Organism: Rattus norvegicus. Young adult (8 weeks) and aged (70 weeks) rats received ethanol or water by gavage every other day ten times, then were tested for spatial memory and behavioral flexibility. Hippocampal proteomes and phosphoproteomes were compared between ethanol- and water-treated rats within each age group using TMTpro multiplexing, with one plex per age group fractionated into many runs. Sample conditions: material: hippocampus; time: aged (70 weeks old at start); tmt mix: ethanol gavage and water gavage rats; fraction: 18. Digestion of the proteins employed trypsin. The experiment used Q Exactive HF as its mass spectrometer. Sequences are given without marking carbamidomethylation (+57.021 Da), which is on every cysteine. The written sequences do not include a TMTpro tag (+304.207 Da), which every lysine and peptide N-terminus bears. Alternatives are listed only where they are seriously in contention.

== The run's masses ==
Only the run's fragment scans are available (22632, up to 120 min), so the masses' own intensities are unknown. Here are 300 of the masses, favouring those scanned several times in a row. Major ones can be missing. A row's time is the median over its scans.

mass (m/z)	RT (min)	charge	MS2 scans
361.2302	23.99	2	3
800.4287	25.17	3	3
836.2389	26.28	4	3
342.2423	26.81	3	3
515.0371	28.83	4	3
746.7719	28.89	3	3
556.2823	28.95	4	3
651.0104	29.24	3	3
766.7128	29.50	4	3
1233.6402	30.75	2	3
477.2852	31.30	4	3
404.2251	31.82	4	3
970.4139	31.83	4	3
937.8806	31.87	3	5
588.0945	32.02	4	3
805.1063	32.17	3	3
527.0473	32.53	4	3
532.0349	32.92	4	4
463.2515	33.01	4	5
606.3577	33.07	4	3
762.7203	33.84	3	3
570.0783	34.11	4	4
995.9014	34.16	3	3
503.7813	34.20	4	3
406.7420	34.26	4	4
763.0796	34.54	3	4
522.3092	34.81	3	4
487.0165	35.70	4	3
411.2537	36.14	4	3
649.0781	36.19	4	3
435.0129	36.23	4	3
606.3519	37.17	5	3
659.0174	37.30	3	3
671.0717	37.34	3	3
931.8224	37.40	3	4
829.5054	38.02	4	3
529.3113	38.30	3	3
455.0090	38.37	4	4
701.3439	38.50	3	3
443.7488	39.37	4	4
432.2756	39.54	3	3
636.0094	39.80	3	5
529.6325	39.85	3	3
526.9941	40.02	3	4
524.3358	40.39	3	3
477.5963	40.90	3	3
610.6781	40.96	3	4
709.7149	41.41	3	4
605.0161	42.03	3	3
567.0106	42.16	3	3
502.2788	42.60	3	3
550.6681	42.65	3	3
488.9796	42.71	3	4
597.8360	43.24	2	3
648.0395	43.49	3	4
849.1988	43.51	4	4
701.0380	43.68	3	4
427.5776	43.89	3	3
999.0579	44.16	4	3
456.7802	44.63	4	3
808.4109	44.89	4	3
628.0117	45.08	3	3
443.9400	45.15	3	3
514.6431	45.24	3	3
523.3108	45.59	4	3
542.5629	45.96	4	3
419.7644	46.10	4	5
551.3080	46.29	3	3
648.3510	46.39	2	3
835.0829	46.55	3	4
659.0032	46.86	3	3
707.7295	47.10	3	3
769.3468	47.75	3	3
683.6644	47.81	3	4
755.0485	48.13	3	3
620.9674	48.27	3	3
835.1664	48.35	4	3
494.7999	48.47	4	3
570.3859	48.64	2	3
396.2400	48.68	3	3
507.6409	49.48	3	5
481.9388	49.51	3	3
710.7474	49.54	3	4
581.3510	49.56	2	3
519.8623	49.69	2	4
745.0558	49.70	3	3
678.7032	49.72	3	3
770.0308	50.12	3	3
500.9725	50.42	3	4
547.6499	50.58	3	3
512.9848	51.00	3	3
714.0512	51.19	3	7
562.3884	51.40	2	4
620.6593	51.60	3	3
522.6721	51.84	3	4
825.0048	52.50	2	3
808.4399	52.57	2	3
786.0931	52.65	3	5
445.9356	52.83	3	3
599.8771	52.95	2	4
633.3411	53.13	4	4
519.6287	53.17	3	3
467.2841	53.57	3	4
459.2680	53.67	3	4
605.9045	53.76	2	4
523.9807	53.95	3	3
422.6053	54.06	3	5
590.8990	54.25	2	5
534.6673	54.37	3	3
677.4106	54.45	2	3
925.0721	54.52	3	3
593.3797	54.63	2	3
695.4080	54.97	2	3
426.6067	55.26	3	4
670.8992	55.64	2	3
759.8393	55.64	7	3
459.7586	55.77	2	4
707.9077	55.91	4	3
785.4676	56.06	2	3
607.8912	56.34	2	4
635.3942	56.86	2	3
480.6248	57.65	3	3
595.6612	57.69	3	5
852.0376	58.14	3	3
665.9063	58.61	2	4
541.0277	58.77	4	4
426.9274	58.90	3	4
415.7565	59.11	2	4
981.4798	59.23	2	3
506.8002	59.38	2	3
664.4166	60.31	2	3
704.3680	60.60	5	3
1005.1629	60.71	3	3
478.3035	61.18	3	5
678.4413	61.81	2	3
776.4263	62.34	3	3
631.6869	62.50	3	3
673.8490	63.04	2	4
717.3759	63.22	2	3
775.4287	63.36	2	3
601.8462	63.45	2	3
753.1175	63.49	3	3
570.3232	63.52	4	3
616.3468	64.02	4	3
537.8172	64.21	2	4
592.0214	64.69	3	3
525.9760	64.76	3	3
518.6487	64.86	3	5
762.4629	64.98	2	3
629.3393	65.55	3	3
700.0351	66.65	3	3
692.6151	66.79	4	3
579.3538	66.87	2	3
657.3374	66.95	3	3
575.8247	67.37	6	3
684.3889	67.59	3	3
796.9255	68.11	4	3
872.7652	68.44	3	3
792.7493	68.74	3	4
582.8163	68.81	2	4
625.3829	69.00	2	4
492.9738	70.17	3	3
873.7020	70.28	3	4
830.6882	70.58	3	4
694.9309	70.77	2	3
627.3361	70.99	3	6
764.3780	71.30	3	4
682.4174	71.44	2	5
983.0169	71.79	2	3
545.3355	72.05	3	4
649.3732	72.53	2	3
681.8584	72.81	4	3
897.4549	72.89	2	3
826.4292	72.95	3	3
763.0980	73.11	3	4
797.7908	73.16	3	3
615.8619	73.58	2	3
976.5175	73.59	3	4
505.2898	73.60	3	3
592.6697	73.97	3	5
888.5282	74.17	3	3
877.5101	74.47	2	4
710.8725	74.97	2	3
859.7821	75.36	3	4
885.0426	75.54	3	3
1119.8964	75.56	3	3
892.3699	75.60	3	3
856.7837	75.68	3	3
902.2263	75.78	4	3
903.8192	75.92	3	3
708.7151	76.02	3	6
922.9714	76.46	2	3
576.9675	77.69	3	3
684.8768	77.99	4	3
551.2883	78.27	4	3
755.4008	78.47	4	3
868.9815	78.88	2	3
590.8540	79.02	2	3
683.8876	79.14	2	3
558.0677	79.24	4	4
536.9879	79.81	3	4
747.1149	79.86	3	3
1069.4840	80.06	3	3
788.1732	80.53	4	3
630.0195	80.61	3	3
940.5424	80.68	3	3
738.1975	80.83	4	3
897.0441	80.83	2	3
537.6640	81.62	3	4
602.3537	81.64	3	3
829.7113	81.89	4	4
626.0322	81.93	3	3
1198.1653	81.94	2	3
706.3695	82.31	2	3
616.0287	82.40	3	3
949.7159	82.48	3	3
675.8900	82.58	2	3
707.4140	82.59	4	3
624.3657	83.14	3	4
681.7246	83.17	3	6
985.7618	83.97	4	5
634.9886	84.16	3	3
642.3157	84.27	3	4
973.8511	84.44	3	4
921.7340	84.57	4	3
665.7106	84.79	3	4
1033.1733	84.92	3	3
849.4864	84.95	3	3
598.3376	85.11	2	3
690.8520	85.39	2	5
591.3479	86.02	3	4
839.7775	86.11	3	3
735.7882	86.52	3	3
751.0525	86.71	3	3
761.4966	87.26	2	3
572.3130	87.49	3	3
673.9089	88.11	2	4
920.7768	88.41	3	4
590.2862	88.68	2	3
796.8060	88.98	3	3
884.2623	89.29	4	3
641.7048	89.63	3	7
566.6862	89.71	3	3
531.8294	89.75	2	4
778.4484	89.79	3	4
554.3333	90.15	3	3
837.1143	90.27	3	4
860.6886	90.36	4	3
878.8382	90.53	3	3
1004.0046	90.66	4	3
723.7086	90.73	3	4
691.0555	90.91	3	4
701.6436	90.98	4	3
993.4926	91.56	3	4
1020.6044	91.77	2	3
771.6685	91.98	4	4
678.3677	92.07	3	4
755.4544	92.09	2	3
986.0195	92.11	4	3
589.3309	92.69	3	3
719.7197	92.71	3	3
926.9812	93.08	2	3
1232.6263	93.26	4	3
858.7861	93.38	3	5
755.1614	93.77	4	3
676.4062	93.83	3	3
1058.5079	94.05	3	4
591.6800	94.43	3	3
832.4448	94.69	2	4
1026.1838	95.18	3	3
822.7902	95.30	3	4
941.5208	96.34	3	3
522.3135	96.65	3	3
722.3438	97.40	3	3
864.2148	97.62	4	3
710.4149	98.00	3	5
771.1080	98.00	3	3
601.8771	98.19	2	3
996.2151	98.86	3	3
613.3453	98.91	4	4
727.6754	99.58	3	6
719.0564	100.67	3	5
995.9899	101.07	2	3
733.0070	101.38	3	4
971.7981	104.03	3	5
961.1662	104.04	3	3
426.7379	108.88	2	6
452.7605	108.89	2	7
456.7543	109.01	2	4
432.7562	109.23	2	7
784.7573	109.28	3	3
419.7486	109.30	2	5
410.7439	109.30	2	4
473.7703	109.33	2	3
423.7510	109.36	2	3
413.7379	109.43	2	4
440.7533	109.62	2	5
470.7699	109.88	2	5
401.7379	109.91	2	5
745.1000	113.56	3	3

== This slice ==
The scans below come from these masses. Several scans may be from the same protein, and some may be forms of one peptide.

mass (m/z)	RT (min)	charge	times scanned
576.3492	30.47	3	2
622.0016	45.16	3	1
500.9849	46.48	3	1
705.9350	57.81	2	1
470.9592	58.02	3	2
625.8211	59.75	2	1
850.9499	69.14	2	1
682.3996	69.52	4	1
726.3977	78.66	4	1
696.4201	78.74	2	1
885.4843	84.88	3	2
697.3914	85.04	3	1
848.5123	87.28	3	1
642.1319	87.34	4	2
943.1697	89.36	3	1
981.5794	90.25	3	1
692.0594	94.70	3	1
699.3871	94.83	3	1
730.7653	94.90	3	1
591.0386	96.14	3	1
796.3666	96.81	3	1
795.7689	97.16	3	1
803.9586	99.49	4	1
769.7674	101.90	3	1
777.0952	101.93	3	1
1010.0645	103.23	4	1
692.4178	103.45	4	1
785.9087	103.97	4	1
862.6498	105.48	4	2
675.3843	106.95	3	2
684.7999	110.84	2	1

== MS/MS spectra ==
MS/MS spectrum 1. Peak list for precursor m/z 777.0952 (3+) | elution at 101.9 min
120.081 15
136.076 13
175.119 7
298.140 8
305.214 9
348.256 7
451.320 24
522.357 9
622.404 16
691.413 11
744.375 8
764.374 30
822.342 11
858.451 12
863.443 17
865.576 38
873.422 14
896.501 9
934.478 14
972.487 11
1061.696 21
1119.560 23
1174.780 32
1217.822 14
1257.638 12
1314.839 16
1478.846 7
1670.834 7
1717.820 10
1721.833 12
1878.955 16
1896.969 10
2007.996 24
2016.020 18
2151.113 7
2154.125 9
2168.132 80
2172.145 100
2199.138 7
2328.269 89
Leading candidate: no peptide assigned

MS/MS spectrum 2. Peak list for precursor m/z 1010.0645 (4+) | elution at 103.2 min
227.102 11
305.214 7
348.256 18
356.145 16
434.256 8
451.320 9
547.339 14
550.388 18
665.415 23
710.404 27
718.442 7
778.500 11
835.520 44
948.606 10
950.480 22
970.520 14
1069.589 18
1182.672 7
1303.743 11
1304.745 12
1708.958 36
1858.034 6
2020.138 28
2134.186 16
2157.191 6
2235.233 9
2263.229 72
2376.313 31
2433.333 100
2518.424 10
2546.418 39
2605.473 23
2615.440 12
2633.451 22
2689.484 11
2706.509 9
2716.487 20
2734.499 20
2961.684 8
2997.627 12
Leading candidate: EIYPYVIQELRPTLNELGISTPEELGLDKV
Assignment confidence: very high
Protein: Cytochrome c oxidase subunit 5A, mitochondrial (Cox5a, P11240)
Marked peaks:
- y2, 550.39
- y3, 665.42
- y4, 778.50
- y5, 835.52
- y6, 948.61
- y9, 1303.74
- b1, 434.26
- b2, 547.34
- b3, 710.40
- b5, 970.52
- b6, 1069.59
- b7, 1182.67
- b11, 1708.96
- b14, 2020.14
- b15, 2134.19
- b16, 2263.23
- b17, 2376.31
- b18, 2433.33
- b19, 2546.42
- b20, 2633.45
- b21, 2734.50
- b20-H2O, 2615.44
- b21-H2O, 2716.49
- a16, 2235.23
- a19, 2518.42
- a21, 2706.51
- int. PE, 227.10
- int. PEE, 356.15
- int. GLDK, 718.44
- intact tag, 305.21
- y9 13C, 1304.75

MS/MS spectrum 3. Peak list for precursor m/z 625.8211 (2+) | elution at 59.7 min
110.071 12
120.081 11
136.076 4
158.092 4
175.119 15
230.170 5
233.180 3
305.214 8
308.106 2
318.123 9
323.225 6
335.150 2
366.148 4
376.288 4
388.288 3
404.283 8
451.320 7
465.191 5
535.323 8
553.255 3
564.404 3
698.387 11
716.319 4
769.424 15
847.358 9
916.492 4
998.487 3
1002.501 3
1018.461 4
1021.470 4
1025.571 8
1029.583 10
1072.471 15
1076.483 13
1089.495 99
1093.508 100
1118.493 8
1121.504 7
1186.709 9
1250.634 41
Leading candidate: VMYAFCR
Assignment confidence: very high
Protein: Drebrin-like protein (Dbnl, Q9JHL4)
Marked peaks:
- y1, 175.12
- y2, 335.15
- y4, 553.26
- y5, 716.32
- y6, 847.36
- b1, 404.28
- b2, 535.32
- b3, 698.39
- b4, 769.42
- b5, 916.49
- y1-NH3, 158.09
- y2-NH3, 318.12
- y3-NH3, 465.19
- a1, 376.29
- precursor, 1250.63
- int. MYA, 366.15
- Imm-F, 120.08
- Imm-Y, 136.08
- intact tag, 305.21

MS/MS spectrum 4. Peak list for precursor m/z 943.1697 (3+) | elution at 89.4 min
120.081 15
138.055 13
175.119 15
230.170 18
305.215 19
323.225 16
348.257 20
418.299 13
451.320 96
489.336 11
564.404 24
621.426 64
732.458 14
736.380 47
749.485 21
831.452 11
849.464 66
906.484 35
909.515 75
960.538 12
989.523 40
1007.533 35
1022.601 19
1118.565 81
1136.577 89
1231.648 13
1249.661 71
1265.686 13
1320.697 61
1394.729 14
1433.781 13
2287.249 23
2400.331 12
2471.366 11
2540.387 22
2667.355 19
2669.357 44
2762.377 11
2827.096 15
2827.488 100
Leading candidate: TDNTLGTEIAIEDQICQGLK
Assignment confidence: very high
Protein: Non-selective voltage-gated ion channel VDAC2 (Vdac2, P81155)
Marked peaks:
- y1, 451.32
- y2, 564.40
- y3, 621.43
- y4, 749.49
- y5, 909.52
- y6, 1022.60
- y8, 1265.69
- y9, 1394.73
- b4, 736.38
- b5, 849.46
- b6, 906.48
- b7, 1007.53
- b8, 1136.58
- b9, 1249.66
- b10, 1320.70
- b11, 1433.78
- y4-NH3, 732.46
- b5-H2O, 831.45
- b7-H2O, 989.52
- b8-H2O, 1118.57
- b9-H2O, 1231.65
- precursor, 2827.49
- intact tag, 305.22

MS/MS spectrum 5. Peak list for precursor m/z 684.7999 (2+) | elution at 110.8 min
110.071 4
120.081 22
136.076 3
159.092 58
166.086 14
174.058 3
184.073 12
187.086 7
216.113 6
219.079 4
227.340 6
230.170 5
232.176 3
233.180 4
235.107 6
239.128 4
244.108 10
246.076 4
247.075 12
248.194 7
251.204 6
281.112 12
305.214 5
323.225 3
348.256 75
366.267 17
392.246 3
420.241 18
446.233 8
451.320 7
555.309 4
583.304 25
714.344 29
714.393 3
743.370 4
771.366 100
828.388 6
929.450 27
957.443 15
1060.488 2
Leading candidate: DYMGWMDF
Assignment confidence: very high
Protein: Cholecystokinin (Cck, P01355)
Marked peaks:
- y1, 166.09
- y2, 281.11
- b1, 420.24
- b2, 583.30
- b3, 714.34
- b4, 771.37
- b5, 957.44
- a1, 392.25
- a2, 555.31
- a4, 743.37
- a5, 929.45
- int. GW-CO, 216.11
- int. MD-CO, 219.08
- int. GW, 244.11
- int. MD, 247.08
- Imm-F, 120.08
- Imm-Y, 136.08
- Imm-W, 159.09
- intact tag, 305.21

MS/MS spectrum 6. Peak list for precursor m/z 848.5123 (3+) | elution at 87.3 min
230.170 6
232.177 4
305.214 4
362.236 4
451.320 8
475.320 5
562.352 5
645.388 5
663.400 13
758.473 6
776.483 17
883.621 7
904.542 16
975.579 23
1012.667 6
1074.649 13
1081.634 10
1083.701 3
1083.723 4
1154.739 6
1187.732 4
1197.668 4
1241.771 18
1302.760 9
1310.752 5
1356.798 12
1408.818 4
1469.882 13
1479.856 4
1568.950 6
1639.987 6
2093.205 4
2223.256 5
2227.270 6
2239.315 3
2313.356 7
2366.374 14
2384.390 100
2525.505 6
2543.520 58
Leading candidate: GLSTLQAVLDSAAEKK
Assignment confidence: very high
Protein: Glutamate receptor 2 (Gria2, P19491)
Marked peaks:
- y1, 451.32
- y2, 883.62
- y3, 1012.67
- y4, 1083.70
- y5, 1154.74
- y6, 1241.77
- y7, 1356.80
- y8, 1469.88
- y9, 1568.95
- y10, 1639.99
- b1, 362.24
- b2, 475.32
- b3, 562.35
- b4, 663.40
- b5, 776.48
- b6, 904.54
- b7, 975.58
- b8, 1074.65
- b9, 1187.73
- b10, 1302.76
- b15, 2093.21
- b4-H2O, 645.39
- b5-H2O, 758.47
- precursor, 2543.52
- intact tag, 305.21

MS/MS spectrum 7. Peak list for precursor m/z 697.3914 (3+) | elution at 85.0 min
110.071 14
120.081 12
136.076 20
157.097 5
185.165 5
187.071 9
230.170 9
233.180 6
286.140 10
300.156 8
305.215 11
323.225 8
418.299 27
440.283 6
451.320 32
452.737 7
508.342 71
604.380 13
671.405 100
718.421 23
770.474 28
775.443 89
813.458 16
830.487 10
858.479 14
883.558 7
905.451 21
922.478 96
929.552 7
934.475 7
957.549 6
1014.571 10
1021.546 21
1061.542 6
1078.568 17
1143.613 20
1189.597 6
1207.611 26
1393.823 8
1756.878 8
Leading candidate: IWNGM(ox)VGELVYGK
Assignment confidence: very high
Protein: Glutamate receptor 2 (Gria2, P19491) (or a close relative)
Marked peaks:
- y1, 451.32
- y2, 508.34
- y3, 671.41
- y4, 770.47
- y5, 883.56
- b1, 418.30
- b2, 604.38
- b3, 718.42
- b4, 775.44
- b5, 922.48
- b6, 1021.55
- b7, 1078.57
- b8, 1207.61
- b5-CH4SO, 858.48
- b5-NH3, 905.45
- b6-CH4SO, 957.55
- b7-CH4SO, 1014.57
- b7-NH3, 1061.54
- b8-CH4SO, 1143.61
- b8-H2O, 1189.60
- int. VG, 157.10
- int. GE, 187.07
- int. VGE, 286.14
- int. GEL, 300.16
- Imm-Y, 136.08
- intact tag, 305.22

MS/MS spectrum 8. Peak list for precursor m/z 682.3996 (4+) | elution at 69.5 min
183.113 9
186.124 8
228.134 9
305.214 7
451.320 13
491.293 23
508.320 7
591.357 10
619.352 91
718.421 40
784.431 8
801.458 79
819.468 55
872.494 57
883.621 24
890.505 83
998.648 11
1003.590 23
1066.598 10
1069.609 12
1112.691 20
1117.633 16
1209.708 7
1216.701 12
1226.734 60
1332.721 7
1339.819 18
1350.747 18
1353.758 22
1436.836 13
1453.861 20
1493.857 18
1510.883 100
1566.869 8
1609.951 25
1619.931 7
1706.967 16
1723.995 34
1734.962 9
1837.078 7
Leading candidate: WQVTAINVGNINNDKK
Assignment confidence: very high
Protein: Glutamate receptor 2 (Gria2, P19491)
Marked peaks:
- y1, 451.32
- y2, 883.62
- y3, 998.65
- y4, 1112.69
- y5, 1226.73
- y6, 1339.82
- y7, 1453.86
- y8, 1510.88
- y9, 1609.95
- y10, 1724.00
- y11, 1837.08
- b1, 491.29
- b2, 619.35
- b3, 718.42
- b4, 819.47
- b5, 890.51
- b6, 1003.59
- b7, 1117.63
- b8, 1216.70
- y5-NH3, 1209.71
- y7-NH3, 1436.84
- y8-NH3, 1493.86
- y10-NH3, 1706.97
- b4-H2O, 801.46
- b5-H2O, 872.49
- a2, 591.36
- int. QV, 228.13
- intact tag, 305.21

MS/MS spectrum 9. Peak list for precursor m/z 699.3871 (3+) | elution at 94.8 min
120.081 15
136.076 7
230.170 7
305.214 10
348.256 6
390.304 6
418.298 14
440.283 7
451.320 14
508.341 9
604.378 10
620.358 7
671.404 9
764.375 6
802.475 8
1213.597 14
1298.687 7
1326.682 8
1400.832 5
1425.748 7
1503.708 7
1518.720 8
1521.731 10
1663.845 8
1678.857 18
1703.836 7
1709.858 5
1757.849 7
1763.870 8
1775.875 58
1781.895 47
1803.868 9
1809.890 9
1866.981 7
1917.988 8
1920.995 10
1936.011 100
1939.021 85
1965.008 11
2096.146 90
Relative to scan 7, this peptide measures about 5.99 Da heavier. Recurring here: that scan's b1, b2, y1, y2 and y3. Moved by the same mass: scan 7's b8 to 1213.60.
Leading candidate: IWNGMVGELVYGK plus a sodium ion in place of a proton (+21.982 Da), site not determined
Assignment confidence: high
Protein: Glutamate receptor 2 (Gria2, P19491) (or a close relative)
Marked peaks:
- y1, 451.32
- y2, 508.34
- y3, 671.40
- y12, 1678.86
- b1, 418.30
- b2, 604.38
- b8, 1213.60
- b9, 1326.68
- b10, 1425.75
- a1, 390.30
- a9, 1298.69
- precursor, 2096.15
- Imm-Y, 136.08
- intact tag, 305.21

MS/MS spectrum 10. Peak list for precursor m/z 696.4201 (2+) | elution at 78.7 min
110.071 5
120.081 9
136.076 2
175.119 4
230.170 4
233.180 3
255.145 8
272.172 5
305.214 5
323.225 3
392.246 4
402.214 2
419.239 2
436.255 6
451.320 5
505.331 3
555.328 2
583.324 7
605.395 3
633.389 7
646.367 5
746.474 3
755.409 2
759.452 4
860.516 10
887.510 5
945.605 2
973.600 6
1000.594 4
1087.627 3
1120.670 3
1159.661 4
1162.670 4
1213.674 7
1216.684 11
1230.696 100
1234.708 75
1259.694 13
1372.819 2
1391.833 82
Leading candidate: SIQIGGLFPR
Assignment confidence: very high
Protein: Glutamate receptor 2 (Gria2, P19491)
Marked peaks:
- y1, 175.12
- y2, 272.17
- y3, 419.24
- y6, 646.37
- y7, 759.45
- y8, 887.51
- y9, 1000.59
- b1, 392.25
- b2, 505.33
- b3, 633.39
- b4, 746.47
- b6, 860.52
- b7, 973.60
- b8, 1120.67
- y2-NH3, 255.15
- y3-NH3, 402.21
- a3, 605.40
- a7, 945.61
- precursor, 1391.83
- Imm-F, 120.08
- intact tag, 305.21

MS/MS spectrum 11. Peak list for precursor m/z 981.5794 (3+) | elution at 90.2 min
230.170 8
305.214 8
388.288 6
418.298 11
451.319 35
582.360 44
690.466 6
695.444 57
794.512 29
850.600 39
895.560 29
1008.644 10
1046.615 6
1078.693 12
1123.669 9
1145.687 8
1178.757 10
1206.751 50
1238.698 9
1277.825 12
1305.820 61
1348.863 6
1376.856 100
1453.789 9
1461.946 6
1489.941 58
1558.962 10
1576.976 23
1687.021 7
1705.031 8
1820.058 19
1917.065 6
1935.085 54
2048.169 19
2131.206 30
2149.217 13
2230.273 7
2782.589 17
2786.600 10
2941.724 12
Leading candidate: LKPMQVALSQDDLTVLMK
Assignment confidence: very high
Protein: Vacuolar protein sorting 13 homolog C (Vps13c, A0A8I5ZMR7)
Marked peaks:
- y1, 451.32
- y2, 582.36
- y3, 695.44
- y4, 794.51
- y5, 895.56
- y6, 1008.64
- y7, 1123.67
- y8, 1238.70
- y10, 1453.79
- b1, 418.30
- b2, 850.60
- b4, 1078.69
- b5, 1206.75
- b6, 1305.82
- b7, 1376.86
- b8, 1489.94
- b9, 1576.98
- b10, 1705.03
- b11, 1820.06
- b12, 1935.09
- b13, 2048.17
- b14, 2149.22
- b9-H2O, 1558.96
- b10-H2O, 1687.02
- b12-H2O, 1917.07
- b14-H2O, 2131.21
- b15-H2O, 2230.27
- a5, 1178.76
- a6, 1277.83
- a7, 1348.86
- a8, 1461.95
- intact tag, 305.21

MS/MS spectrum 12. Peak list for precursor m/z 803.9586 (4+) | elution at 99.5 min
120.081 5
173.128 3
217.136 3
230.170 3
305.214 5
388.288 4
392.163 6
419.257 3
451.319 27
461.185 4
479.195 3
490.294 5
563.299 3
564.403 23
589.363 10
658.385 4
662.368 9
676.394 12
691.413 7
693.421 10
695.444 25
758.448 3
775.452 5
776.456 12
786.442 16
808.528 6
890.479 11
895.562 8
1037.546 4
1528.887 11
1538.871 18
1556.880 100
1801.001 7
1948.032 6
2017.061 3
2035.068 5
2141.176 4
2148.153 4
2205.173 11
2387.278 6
Leading candidate: EEVIDFSKPFM(ox)SLGISIMIK
Assignment confidence: very high
Protein: Glutamate receptor 2 (Gria2, P19491) (or a close relative)
Marked peaks:
- y1, 451.32
- y2, 564.40
- y3, 695.44
- y4, 808.53
- y5, 895.56
- b2, 563.30
- b3, 662.37
- b4, 775.45
- b5, 890.48
- b6, 1037.55
- b8, 1556.88
- b10, 1801.00
- b11, 1948.03
- b12, 2035.07
- b13, 2148.15
- b14, 2205.17
- b8-H2O, 1538.87
- b12-H2O, 2017.06
- b14-CH4SO, 2141.18
- b16-H2O, 2387.28
- a8, 1528.89
- int. PFM(ox), 392.16
- int. PFM(ox)S, 479.20
- Imm-F, 120.08
- intact tag, 305.21

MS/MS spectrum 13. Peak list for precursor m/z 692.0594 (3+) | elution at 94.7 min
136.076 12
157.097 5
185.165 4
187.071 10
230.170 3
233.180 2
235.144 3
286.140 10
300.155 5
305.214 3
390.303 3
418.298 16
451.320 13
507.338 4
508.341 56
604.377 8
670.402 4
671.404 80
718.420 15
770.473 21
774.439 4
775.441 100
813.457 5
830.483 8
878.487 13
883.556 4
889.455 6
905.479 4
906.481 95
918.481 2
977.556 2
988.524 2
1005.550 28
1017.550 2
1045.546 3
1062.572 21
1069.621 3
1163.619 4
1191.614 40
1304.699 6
Against scan 7, this peptide measures about 16.00 Da lighter. The peaks in common include that scan's b2, b3, b4, y1, y2, y3, y4 and y5. Shifted by that mass: that scan's b5 to 906.48, b6 to 1005.55, b7 to 1062.57, b8 to 1191.61.
Leading candidate: IWNGMVGELVYGK
Assignment confidence: very high
Protein: Glutamate receptor 2 (Gria2, P19491) (or a close relative)
Marked peaks:
- y1, 451.32
- y2, 508.34
- y3, 671.40
- y4, 770.47
- y5, 883.56
- y7, 1069.62
- b1, 418.30
- b2, 604.38
- b3, 718.42
- b4, 775.44
- b5, 906.48
- b6, 1005.55
- b7, 1062.57
- b8, 1191.61
- b9, 1304.70
- b5-NH3, 889.46
- b6-NH3, 988.52
- b7-NH3, 1045.55
- a1, 390.30
- a5, 878.49
- a6, 977.56
- a8, 1163.62
- int. VG, 157.10
- int. GE, 187.07
- int. VGE, 286.14
- int. GEL, 300.16
- Imm-Y, 136.08
- intact tag, 305.21

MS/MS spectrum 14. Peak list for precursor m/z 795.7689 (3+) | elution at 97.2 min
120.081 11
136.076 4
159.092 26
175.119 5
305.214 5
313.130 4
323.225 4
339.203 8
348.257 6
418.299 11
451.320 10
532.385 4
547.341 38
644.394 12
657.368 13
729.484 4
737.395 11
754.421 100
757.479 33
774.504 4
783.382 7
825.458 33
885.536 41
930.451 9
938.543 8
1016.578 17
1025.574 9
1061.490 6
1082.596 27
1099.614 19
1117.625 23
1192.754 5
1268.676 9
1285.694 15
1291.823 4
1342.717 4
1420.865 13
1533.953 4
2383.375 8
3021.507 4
Leading candidate: LEPLQMTWGSLAPPLGNTR
Assignment confidence: very high
Protein: Protein phosphatase 6, regulatory subunit 1 (Ppp6r1, A0ABK0LTU6)
Marked peaks:
- y1, 175.12
- y6, 657.37
- y7, 754.42
- y8, 825.46
- y9, 938.54
- y10, 1025.57
- y11, 1082.60
- y12, 1268.68
- b1, 418.30
- b2, 547.34
- b3, 644.39
- b4, 757.48
- b5, 885.54
- b6, 1016.58
- b7, 1117.63
- y7-NH3, 737.40
- b7-H2O, 1099.61
- b8-H2O, 1285.69
- b9-H2O, 1342.72
- a4, 729.48
- int. PLQ, 339.20
- Imm-W, 159.09
- intact tag, 305.21

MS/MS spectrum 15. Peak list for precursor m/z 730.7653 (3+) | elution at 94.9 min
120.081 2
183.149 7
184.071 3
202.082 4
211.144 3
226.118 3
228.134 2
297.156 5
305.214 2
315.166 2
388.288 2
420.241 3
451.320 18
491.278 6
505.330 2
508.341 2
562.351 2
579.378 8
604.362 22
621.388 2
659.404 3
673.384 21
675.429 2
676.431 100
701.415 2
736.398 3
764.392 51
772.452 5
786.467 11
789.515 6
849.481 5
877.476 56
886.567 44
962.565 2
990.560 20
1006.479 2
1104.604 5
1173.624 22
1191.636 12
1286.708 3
Leading candidate: DALCLINSIPLPQK
Assignment confidence: very high
Protein: Vacuolar protein sorting 13 homolog C (Vps13c, A0A8I5ZMR7)
Marked peaks:
- y1, 451.32
- y2, 579.38
- y3, 676.43
- y4, 789.52
- y5, 886.57
- b1, 420.24
- b2, 491.28
- b3, 604.36
- b4, 764.39
- b5, 877.48
- b6, 990.56
- b7, 1104.60
- b8, 1191.64
- y2-NH3, 562.35
- y3-NH3, 659.40
- b8-H2O, 1173.62
- b9-H2O, 1286.71
- a4, 736.40
- a5, 849.48
- a6, 962.57
- int. IP-CO, 183.15
- int. NS-H2O, 184.07
- int. NS, 202.08
- int. IP, 211.14
- int. PQ, 226.12
- int. IN, 228.13
- int. INS-H2O, 297.16
- int. INS, 315.17
- intact tag, 305.21

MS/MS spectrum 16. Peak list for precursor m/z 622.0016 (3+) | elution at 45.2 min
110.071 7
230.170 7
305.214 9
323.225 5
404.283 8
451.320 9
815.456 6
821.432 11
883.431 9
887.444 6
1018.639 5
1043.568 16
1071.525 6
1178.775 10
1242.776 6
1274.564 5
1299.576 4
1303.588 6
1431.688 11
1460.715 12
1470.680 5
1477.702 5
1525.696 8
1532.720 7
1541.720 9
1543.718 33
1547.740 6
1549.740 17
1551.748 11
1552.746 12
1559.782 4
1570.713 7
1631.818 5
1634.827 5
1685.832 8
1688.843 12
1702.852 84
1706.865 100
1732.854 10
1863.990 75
Leading candidate: VGGTSDVEVNEK with a sodium ion in place of a proton (+21.982 Da); the site is not settled
Assignment confidence: low
Protein: 60 kDa heat shock protein, mitochondrial (Hspd1, P63039), if the peptide is right
Marked peaks:
- y1, 451.32
- y6, 1043.57
- y11, 1460.72
- b1, 404.28
- b6, 821.43
- b8, 1071.53
- precursor, 1863.99
- intact tag, 305.21

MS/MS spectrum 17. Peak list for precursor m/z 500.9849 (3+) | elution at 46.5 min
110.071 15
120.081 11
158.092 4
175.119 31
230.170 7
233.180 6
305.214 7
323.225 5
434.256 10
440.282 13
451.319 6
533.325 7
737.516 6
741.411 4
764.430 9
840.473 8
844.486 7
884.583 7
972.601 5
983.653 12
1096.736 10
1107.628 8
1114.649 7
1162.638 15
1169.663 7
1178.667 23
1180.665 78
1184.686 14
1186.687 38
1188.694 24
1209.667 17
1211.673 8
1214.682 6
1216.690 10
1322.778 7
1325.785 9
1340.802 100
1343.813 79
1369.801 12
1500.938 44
Leading candidate: KFVLTER
Assignment confidence: high
Protein: ArfGAP with dual PH domains 1 (Adap1, A0A0G2K7U5)
Marked peaks:
- y1, 175.12
- y6, 764.43
- b1, 737.52
- b2, 884.58
- b3, 983.65
- b4, 1096.74
- y1-NH3, 158.09
- precursor, 1500.94
- Imm-F, 120.08
- intact tag, 305.21

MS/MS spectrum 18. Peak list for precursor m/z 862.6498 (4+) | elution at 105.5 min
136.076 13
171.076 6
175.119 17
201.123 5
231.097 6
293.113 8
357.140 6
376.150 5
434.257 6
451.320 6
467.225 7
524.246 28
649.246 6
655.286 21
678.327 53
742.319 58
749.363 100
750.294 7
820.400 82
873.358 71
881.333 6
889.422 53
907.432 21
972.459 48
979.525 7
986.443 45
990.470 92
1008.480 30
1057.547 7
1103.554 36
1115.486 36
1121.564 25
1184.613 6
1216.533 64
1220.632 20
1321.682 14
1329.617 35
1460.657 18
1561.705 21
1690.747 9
Leading candidate: EEDAASTLVTGSEYETMLTEIMSMGYER
Assignment confidence: very high
Protein: UV excision repair protein RAD23 (Rad23a, A6IY71)
Marked peaks:
- y1, 175.12
- y3, 467.23
- y4, 524.25
- y5, 655.29
- y6, 742.32
- y7, 873.36
- y8, 986.44
- y9, 1115.49
- y10, 1216.53
- y11, 1329.62
- y12, 1460.66
- y13, 1561.71
- y14, 1690.75
- b1, 434.26
- b3, 678.33
- b4, 749.36
- b5, 820.40
- b6, 907.43
- b7, 1008.48
- b8, 1121.56
- b9, 1220.63
- b10, 1321.68
- b6-H2O, 889.42
- b7-H2O, 990.47
- b8-H2O, 1103.55
- int. VT, 201.12
- int. ET, 231.10
- int. EY, 293.11
- Imm-Y, 136.08

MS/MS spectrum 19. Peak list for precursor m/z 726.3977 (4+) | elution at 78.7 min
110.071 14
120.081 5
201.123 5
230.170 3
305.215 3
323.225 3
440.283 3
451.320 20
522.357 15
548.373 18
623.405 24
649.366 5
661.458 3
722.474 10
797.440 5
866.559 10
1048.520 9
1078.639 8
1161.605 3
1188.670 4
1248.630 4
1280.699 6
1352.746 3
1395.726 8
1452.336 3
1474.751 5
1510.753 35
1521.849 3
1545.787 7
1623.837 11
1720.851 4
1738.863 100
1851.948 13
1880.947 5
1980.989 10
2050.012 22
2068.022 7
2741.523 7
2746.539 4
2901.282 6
Leading candidate: EKPDSDDDLDIESLVTAK
Assignment confidence: very high
Protein: Leucine zipper protein 1 (Luzp1, Q9ESV1)
Marked peaks:
- y1, 451.32
- y2, 522.36
- y3, 623.41
- y4, 722.47
- b2, 866.56
- b4, 1078.64
- b6, 1280.70
- b7, 1395.73
- b8, 1510.75
- b9, 1623.84
- b10, 1738.86
- b11, 1851.95
- b12, 1980.99
- b13, 2068.02
- b10-H2O, 1720.85
- b13-H2O, 2050.01
- int. SL, 201.12
- intact tag, 305.22

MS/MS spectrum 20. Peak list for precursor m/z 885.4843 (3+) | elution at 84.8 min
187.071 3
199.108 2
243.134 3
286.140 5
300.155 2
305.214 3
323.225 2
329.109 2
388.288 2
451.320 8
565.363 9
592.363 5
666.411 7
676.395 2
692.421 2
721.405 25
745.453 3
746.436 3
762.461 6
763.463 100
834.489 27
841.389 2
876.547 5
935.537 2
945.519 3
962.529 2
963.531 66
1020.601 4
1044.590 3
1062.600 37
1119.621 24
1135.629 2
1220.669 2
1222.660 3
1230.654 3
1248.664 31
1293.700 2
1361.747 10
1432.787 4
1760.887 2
Leading candidate: SSLELEVGEIASDGSIPTNK
Assignment confidence: very high
Protein: Vacuolar protein sorting 13 homolog C (Vps13c, A0A8I5ZMR7)
Marked peaks:
- y1, 451.32
- y2, 565.36
- y3, 666.41
- y4, 763.46
- y5, 876.55
- y7, 1020.60
- y8, 1135.63
- y9, 1222.66
- y10, 1293.70
- b3, 592.36
- b4, 721.41
- b5, 834.49
- b6, 963.53
- b7, 1062.60
- b8, 1119.62
- b9, 1248.66
- b10, 1361.75
- b11, 1432.79
- y4-H2O, 745.45
- y4-NH3, 746.44
- b6-H2O, 945.52
- b7-H2O, 1044.59
- b9-H2O, 1230.65
- b15-H2O, 1760.89
- a6, 935.54
- a9, 1220.67
- int. GE, 187.07
- int. PT, 199.11
- int. LE, 243.13
- int. EVG, 286.14
- int. GEI, 300.16
- intact tag, 305.21

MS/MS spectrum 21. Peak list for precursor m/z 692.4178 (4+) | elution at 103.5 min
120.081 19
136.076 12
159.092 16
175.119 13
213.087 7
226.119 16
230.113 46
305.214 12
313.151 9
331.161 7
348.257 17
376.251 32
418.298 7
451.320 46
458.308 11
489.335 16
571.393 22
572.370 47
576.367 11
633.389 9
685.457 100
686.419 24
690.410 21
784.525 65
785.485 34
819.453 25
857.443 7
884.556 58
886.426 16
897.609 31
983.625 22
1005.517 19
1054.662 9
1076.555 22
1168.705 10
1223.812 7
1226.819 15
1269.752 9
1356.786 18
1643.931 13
Leading candidate: APVIVIPQSSLSTNAVVVDLGLIR selected as M+1
Assignment confidence: very high
Protein: Vacuolar protein sorting 13 homolog C (Vps13c, A0A8I5ZMR7)
Marked peaks:
- y1, 175.12
- y4, 458.31
- y5, 571.39
- y6, 686.42
- y7, 785.49
- y8, 884.56
- y9, 983.63
- y10, 1054.66
- y11, 1168.71
- y12, 1269.75
- y13, 1356.79
- y16, 1643.93
- b1, 376.25
- b3, 572.37
- b4, 685.46
- b5, 784.53
- b6, 897.61
- a1, 348.26
- int. PQ, 226.12
- int. PQS, 313.15
- intact tag, 305.21

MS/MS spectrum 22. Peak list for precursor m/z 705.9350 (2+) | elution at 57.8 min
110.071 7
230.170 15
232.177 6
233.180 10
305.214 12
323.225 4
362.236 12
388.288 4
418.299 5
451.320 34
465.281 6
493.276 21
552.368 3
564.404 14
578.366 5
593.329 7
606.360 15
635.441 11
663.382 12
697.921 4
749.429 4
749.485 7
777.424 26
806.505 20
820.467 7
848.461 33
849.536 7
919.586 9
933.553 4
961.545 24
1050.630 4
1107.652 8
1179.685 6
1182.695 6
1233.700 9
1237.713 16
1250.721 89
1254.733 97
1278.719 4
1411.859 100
Leading candidate: LMNPVTK
Assignment confidence: moderate
Alternatives: WAPTVTK - very low
More than one sequence is compatible with the scan.
Protein: Vesicular glutamate transporter 1 (Slc17a7, Q62634), if the peptide is right
Marked peaks (first sequence):
- y1, 451.32
- y2, 552.37
- b1, 418.30
- b3, 663.38
- intact tag, 305.21

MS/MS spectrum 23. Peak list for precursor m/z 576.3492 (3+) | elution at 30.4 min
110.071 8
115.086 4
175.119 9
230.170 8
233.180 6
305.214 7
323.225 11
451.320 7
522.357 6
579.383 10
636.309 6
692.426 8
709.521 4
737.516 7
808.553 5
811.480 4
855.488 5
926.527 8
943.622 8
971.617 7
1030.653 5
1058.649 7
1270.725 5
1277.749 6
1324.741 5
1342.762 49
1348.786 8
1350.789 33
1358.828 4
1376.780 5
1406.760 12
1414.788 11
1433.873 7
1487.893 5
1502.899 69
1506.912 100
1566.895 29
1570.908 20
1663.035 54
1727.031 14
Leading candidate: KAYSM(ox)AK
Assignment confidence: high
Protein: Profilin-2 (Pfn2, Q9EPC6)
Marked peaks:
- y1, 451.32
- y2, 522.36
- b1, 737.52
- b2, 808.55
- b3, 971.62
- b4, 1058.65
- y4-CH4SO, 692.43
- y5-CH4SO, 855.49
- y6-CH4SO, 926.53
- a1, 709.52
- a3, 943.62
- a4, 1030.65
- precursor, 1727.03
- intact tag, 305.21

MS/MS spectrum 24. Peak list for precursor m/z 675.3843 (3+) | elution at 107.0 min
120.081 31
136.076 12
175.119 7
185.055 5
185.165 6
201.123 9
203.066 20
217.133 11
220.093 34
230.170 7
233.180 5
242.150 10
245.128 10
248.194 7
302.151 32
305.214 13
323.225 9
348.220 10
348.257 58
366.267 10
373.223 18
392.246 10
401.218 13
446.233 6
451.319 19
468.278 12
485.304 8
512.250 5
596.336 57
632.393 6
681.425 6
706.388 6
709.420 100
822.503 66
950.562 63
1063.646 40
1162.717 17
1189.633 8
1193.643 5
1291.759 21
Leading candidate: YQLLQLVEPFGVISN
Assignment confidence: very high
Protein: Matrin-3 (Matr3, P43244)
Marked peaks:
- y2, 220.09
- b1, 468.28
- b2, 596.34
- b3, 709.42
- b4, 822.50
- b5, 950.56
- b6, 1063.65
- b7, 1162.72
- b8, 1291.76
- y2-NH3, 203.07
- a3, 681.43
- int. IS, 201.12
- int. PF-CO, 217.13
- int. QL, 242.15
- int. PF, 245.13
- int. PFG, 302.15
- int. PFGV, 401.22
- Imm-F, 120.08
- Imm-Y, 136.08
- intact tag, 305.21

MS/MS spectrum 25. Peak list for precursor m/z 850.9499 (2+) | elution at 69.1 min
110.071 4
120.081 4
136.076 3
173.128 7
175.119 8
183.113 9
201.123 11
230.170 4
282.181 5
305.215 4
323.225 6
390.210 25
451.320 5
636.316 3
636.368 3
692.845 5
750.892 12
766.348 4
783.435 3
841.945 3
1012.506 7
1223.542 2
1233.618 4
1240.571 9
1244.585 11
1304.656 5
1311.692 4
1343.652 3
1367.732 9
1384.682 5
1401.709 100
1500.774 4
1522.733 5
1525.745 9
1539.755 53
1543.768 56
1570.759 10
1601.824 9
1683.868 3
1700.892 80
Leading candidate: VTVPAYFNDSQR
Assignment confidence: low
Protein: Heat shock cognate 71 kDa protein (Hspa8, P63018), if the peptide is right
Marked peaks:
- y1, 175.12
- y3, 390.21
- y6, 766.35
- b9, 1311.69
- precursor-H2O++, 841.95
- precursor, 1700.89
- Imm-F, 120.08
- Imm-Y, 136.08
- intact tag, 305.22

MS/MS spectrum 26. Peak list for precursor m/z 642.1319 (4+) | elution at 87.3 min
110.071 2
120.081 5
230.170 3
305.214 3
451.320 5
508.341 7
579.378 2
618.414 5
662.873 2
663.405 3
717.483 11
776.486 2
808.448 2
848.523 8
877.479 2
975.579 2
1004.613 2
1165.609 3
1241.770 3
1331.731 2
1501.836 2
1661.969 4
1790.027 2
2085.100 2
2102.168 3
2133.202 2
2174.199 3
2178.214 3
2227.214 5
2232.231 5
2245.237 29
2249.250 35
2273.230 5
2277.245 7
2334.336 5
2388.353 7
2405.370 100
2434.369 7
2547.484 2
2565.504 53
Leading candidate: GLSTLQAVLDSAAEKK, carrying a sodium ion in place of a proton (+21.982 Da) at an undetermined site
Assignment confidence: low
Protein: Glutamate receptor 2 (Gria2, P19491), if the peptide is right
Marked peaks:
- y1, 451.32
- y6, 1241.77
- y10, 1661.97
- y11, 1790.03
- b4, 663.41
- b5, 776.49
- b7, 975.58
- precursor, 2565.50
- intact tag, 305.21

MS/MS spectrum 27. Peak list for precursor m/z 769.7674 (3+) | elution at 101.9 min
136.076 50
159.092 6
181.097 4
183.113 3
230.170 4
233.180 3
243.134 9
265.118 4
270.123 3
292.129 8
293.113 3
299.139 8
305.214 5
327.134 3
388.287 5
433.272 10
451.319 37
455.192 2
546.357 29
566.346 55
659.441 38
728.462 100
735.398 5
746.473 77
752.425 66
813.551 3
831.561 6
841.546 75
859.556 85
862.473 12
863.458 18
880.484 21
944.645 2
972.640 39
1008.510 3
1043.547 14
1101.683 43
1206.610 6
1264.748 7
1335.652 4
Leading candidate: GALLSLIEYYQWDK
Assignment confidence: very high
Protein: Glutamate receptor 2 (Gria2, P19491)
Marked peaks:
- y1, 451.32
- y2, 566.35
- y3, 752.43
- y4, 880.48
- y5, 1043.55
- y6, 1206.61
- y7, 1335.65
- b2, 433.27
- b3, 546.36
- b4, 659.44
- b5, 746.47
- b6, 859.56
- b7, 972.64
- b8, 1101.68
- b9, 1264.75
- y3-NH3, 735.40
- y4-H2O, 862.47
- y4-NH3, 863.46
- b5-H2O, 728.46
- b6-H2O, 841.55
- a6, 831.56
- a7, 944.65
- int. IE, 243.13
- int. EY-CO, 265.12
- int. YQ, 292.13
- int. EY, 293.11
- int. YY-CO, 299.14
- int. YY, 327.13
- int. YYQ, 455.19
- Imm-Y, 136.08
- Imm-W, 159.09
- intact tag, 305.21

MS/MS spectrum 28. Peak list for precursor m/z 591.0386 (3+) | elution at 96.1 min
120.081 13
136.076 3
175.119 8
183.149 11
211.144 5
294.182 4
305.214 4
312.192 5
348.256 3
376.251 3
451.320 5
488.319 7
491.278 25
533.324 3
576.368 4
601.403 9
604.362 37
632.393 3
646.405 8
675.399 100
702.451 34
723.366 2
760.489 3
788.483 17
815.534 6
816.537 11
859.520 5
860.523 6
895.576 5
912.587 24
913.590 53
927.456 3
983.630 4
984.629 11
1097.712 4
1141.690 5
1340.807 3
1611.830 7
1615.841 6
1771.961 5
Leading candidate: ADIAIAPLTITLVR
Assignment confidence: very high
Protein: Glutamate receptor 2 (Gria2, P19491)
Marked peaks:
- y1, 175.12
- y4, 488.32
- y5, 601.40
- y6, 702.45
- y7, 815.53
- y8, 912.59
- y9, 983.63
- b1, 376.25
- b2, 491.28
- b3, 604.36
- b4, 675.40
- b5, 788.48
- b6, 859.52
- a1, 348.26
- a3, 576.37
- a5, 760.49
- int. PL-CO, 183.15
- int. PL, 211.14
- int. PLT-H2O, 294.18
- int. PLT, 312.19
- intact tag, 305.21

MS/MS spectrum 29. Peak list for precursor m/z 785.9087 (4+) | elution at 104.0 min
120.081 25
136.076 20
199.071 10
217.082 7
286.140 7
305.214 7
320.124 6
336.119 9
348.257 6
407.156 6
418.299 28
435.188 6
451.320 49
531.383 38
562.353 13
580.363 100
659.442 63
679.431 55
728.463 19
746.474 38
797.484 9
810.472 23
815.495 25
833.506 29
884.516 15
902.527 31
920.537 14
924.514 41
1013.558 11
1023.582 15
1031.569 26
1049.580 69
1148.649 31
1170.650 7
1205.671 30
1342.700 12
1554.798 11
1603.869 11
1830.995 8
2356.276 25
Leading candidate: ILQSSSEVGYDAMLGDFVNMVEK
Assignment confidence: very high
Protein: 60 kDa heat shock protein, mitochondrial (Hspd1, P63039)
Marked peaks:
- y1, 451.32
- y2, 580.36
- y3, 679.43
- y4, 810.47
- y5, 924.51
- y6, 1023.58
- y7, 1170.65
- y9, 1342.70
- b1, 418.30
- b2, 531.38
- b3, 659.44
- b4, 746.47
- b5, 833.51
- b6, 920.54
- b7, 1049.58
- b8, 1148.65
- b9, 1205.67
- b12, 1554.80
- y2-H2O, 562.35
- b4-H2O, 728.46
- b5-H2O, 815.50
- b6-H2O, 902.53
- b7-H2O, 1031.57
- int. SE-H2O, 199.07
- int. SE, 217.08
- int. EVG, 286.14
- int. GDF, 320.12
- int. GYD, 336.12
- int. GYDA, 407.16
- int. VGYD, 435.19
- Imm-F, 120.08
- Imm-Y, 136.08
- intact tag, 305.21

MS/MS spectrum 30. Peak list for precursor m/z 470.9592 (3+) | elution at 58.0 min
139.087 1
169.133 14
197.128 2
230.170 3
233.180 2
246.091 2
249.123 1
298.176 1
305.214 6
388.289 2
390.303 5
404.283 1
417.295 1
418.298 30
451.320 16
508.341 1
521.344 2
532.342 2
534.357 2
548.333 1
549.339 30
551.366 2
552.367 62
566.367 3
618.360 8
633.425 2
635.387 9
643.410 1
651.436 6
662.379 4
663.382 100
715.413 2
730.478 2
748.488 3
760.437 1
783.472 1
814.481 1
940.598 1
Leading candidate: LMNPVTK
Assignment confidence: very high
Protein: Vesicular glutamate transporter 1 (Slc17a7, Q62634)
Marked peaks:
- y1, 451.32
- y2, 552.37
- y3, 651.44
- y4, 748.49
- b1, 418.30
- b2, 549.34
- b3, 663.38
- b4, 760.44
- y2-H2O, 534.36
- y3-H2O, 633.43
- y4-H2O, 730.48
- a1, 390.30
- a2, 521.34
- a3, 635.39
- int. PV-CO, 169.13
- int. PV, 197.13
- int. MN, 246.09
- int. PVT, 298.18
- intact tag, 305.21

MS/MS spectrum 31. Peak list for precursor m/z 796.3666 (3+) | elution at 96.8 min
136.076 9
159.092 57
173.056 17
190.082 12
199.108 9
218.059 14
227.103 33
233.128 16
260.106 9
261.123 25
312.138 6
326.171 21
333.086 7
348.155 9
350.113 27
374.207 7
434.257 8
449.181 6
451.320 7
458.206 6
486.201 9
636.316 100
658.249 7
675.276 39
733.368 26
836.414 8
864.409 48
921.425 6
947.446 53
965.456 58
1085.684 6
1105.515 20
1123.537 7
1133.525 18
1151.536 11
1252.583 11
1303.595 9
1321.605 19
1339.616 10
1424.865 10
Leading candidate: ESDPMTWTSPYIPEVCGN
Assignment confidence: very high
Protein: Sorbin and SH3 domain-containing protein 2 (Sorbs2, O35413)
Marked peaks:
- y2, 190.08
- y3, 350.11
- y4, 449.18
- y6, 675.28
- b1, 434.26
- b3, 636.32
- b4, 733.37
- b5, 864.41
- b6, 965.46
- b7, 1151.54
- b8, 1252.58
- b9, 1339.62
- y2-NH3, 173.06
- y3-NH3, 333.09
- y6-NH3, 658.25
- b6-H2O, 947.45
- b7-H2O, 1133.53
- b9-H2O, 1321.61
- a5, 836.41
- a7, 1123.54
- int. PE-CO, 199.11
- int. CG, 218.06
- int. PE, 227.10
- int. PY-CO, 233.13
- int. VC, 260.11
- int. PY, 261.12
- int. PEV, 326.17
- int. SPY, 348.16
- int. PYI, 374.21
- int. PEVC, 486.20
- Imm-Y, 136.08
- Imm-W, 159.09

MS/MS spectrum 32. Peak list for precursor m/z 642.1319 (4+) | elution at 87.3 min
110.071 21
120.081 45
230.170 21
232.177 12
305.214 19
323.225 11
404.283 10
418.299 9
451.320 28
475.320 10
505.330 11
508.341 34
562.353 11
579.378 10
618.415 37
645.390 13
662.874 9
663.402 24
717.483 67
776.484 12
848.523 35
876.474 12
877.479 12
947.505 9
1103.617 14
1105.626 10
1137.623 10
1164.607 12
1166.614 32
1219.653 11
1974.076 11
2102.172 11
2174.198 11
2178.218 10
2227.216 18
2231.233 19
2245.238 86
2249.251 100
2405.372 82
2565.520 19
Leading candidate: GLSTLQAVLDSAAEKK plus a sodium ion in place of a proton (+21.982 Da), site not determined
Assignment confidence: low
Protein: Glutamate receptor 2 (Gria2, P19491), if the peptide is right
Marked peaks:
- y1, 451.32
- b2, 475.32
- b3, 562.35
- b4, 663.40
- b5, 776.48
- b4-H2O, 645.39
- precursor, 2565.52
- intact tag, 305.21

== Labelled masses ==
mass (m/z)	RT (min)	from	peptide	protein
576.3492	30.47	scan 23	KAYSM(ox)AK	Pfn2
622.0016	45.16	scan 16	VGGTSDVEVNEK with a sodium ion in place of a proton (+21.982 Da); the site is not settled (only a guess)	Hspd1, if the peptide is right
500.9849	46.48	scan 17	KFVLTER	Adap1
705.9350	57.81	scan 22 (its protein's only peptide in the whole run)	LMNPVTK (uncertain)	Slc17a7, if the peptide is right (rests on one peptide)
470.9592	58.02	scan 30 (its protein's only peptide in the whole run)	LMNPVTK	Slc17a7 (rests on one peptide)
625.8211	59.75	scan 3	VMYAFCR	Dbnl
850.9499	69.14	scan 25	VTVPAYFNDSQR (only a guess)	Hspa8, if the peptide is right
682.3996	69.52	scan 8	WQVTAINVGNINNDKK	Gria2
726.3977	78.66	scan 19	EKPDSDDDLDIESLVTAK	Luzp1
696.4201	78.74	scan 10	SIQIGGLFPR	Gria2
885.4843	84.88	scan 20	SSLELEVGEIASDGSIPTNK	Vps13c
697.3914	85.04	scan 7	IWNGM(ox)VGELVYGK	Gria2 (or a close relative)
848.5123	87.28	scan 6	GLSTLQAVLDSAAEKK	Gria2
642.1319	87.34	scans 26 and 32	GLSTLQAVLDSAAEKK with a sodium ion in place of a proton (+21.982 Da); the site is not settled (only a guess)	Gria2, if the peptide is right
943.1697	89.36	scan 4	TDNTLGTEIAIEDQICQGLK	Vdac2
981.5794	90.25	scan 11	LKPMQVALSQDDLTVLMK	Vps13c
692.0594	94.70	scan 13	IWNGMVGELVYGK	Gria2 (or a close relative)
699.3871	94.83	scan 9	IWNGMVGELVYGK with a sodium ion in place of a proton (+21.982 Da); the site is not settled	Gria2 (or a close relative)
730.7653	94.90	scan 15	DALCLINSIPLPQK	Vps13c
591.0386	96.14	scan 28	ADIAIAPLTITLVR	Gria2
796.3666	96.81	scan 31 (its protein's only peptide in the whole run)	ESDPMTWTSPYIPEVCGN	Sorbs2 (rests on one peptide)
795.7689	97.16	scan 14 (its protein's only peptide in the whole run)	LEPLQMTWGSLAPPLGNTR	Ppp6r1 (rests on one peptide)
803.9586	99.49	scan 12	EEVIDFSKPFM(ox)SLGISIMIK	Gria2 (or a close relative)
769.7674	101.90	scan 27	GALLSLIEYYQWDK	Gria2
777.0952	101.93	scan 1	unlabelled	-
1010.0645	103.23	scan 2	EIYPYVIQELRPTLNELGISTPEELGLDKV	Cox5a
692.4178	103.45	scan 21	APVIVIPQSSLSTNAVVVDLGLIR selected as M+1	Vps13c
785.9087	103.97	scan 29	ILQSSSEVGYDAMLGDFVNMVEK	Hspd1
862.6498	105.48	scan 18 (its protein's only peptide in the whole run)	EEDAASTLVTGSEYETMLTEIMSMGYER	Rad23a (rests on one peptide)
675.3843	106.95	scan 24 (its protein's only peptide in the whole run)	YQLLQLVEPFGVISN	Matr3 (rests on one peptide)
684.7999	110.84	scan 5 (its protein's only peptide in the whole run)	DYMGWMDF	Cck (rests on one peptide)

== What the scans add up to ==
- Scans 6, 7, 8, 9, 10, 12, 13, 27 and 28: 7 peptides of Glutamate receptor 2 (Gria2, P19491). These scans cover residues 26-35, 134-147, 157-188 and 480-526 of its 883 residues. 2 of the peptides could also come from a close relative. Scans 26 and 32 may belong here too.
- Scans 11, 15, 20 and 21: 4 peptides of Vacuolar protein sorting 13 homolog C (Vps13c, A0A8I5ZMR7). These scans cover residues 800-813, 1222-1245, 1837-1854 and 2850-2869 of its 3718 residues.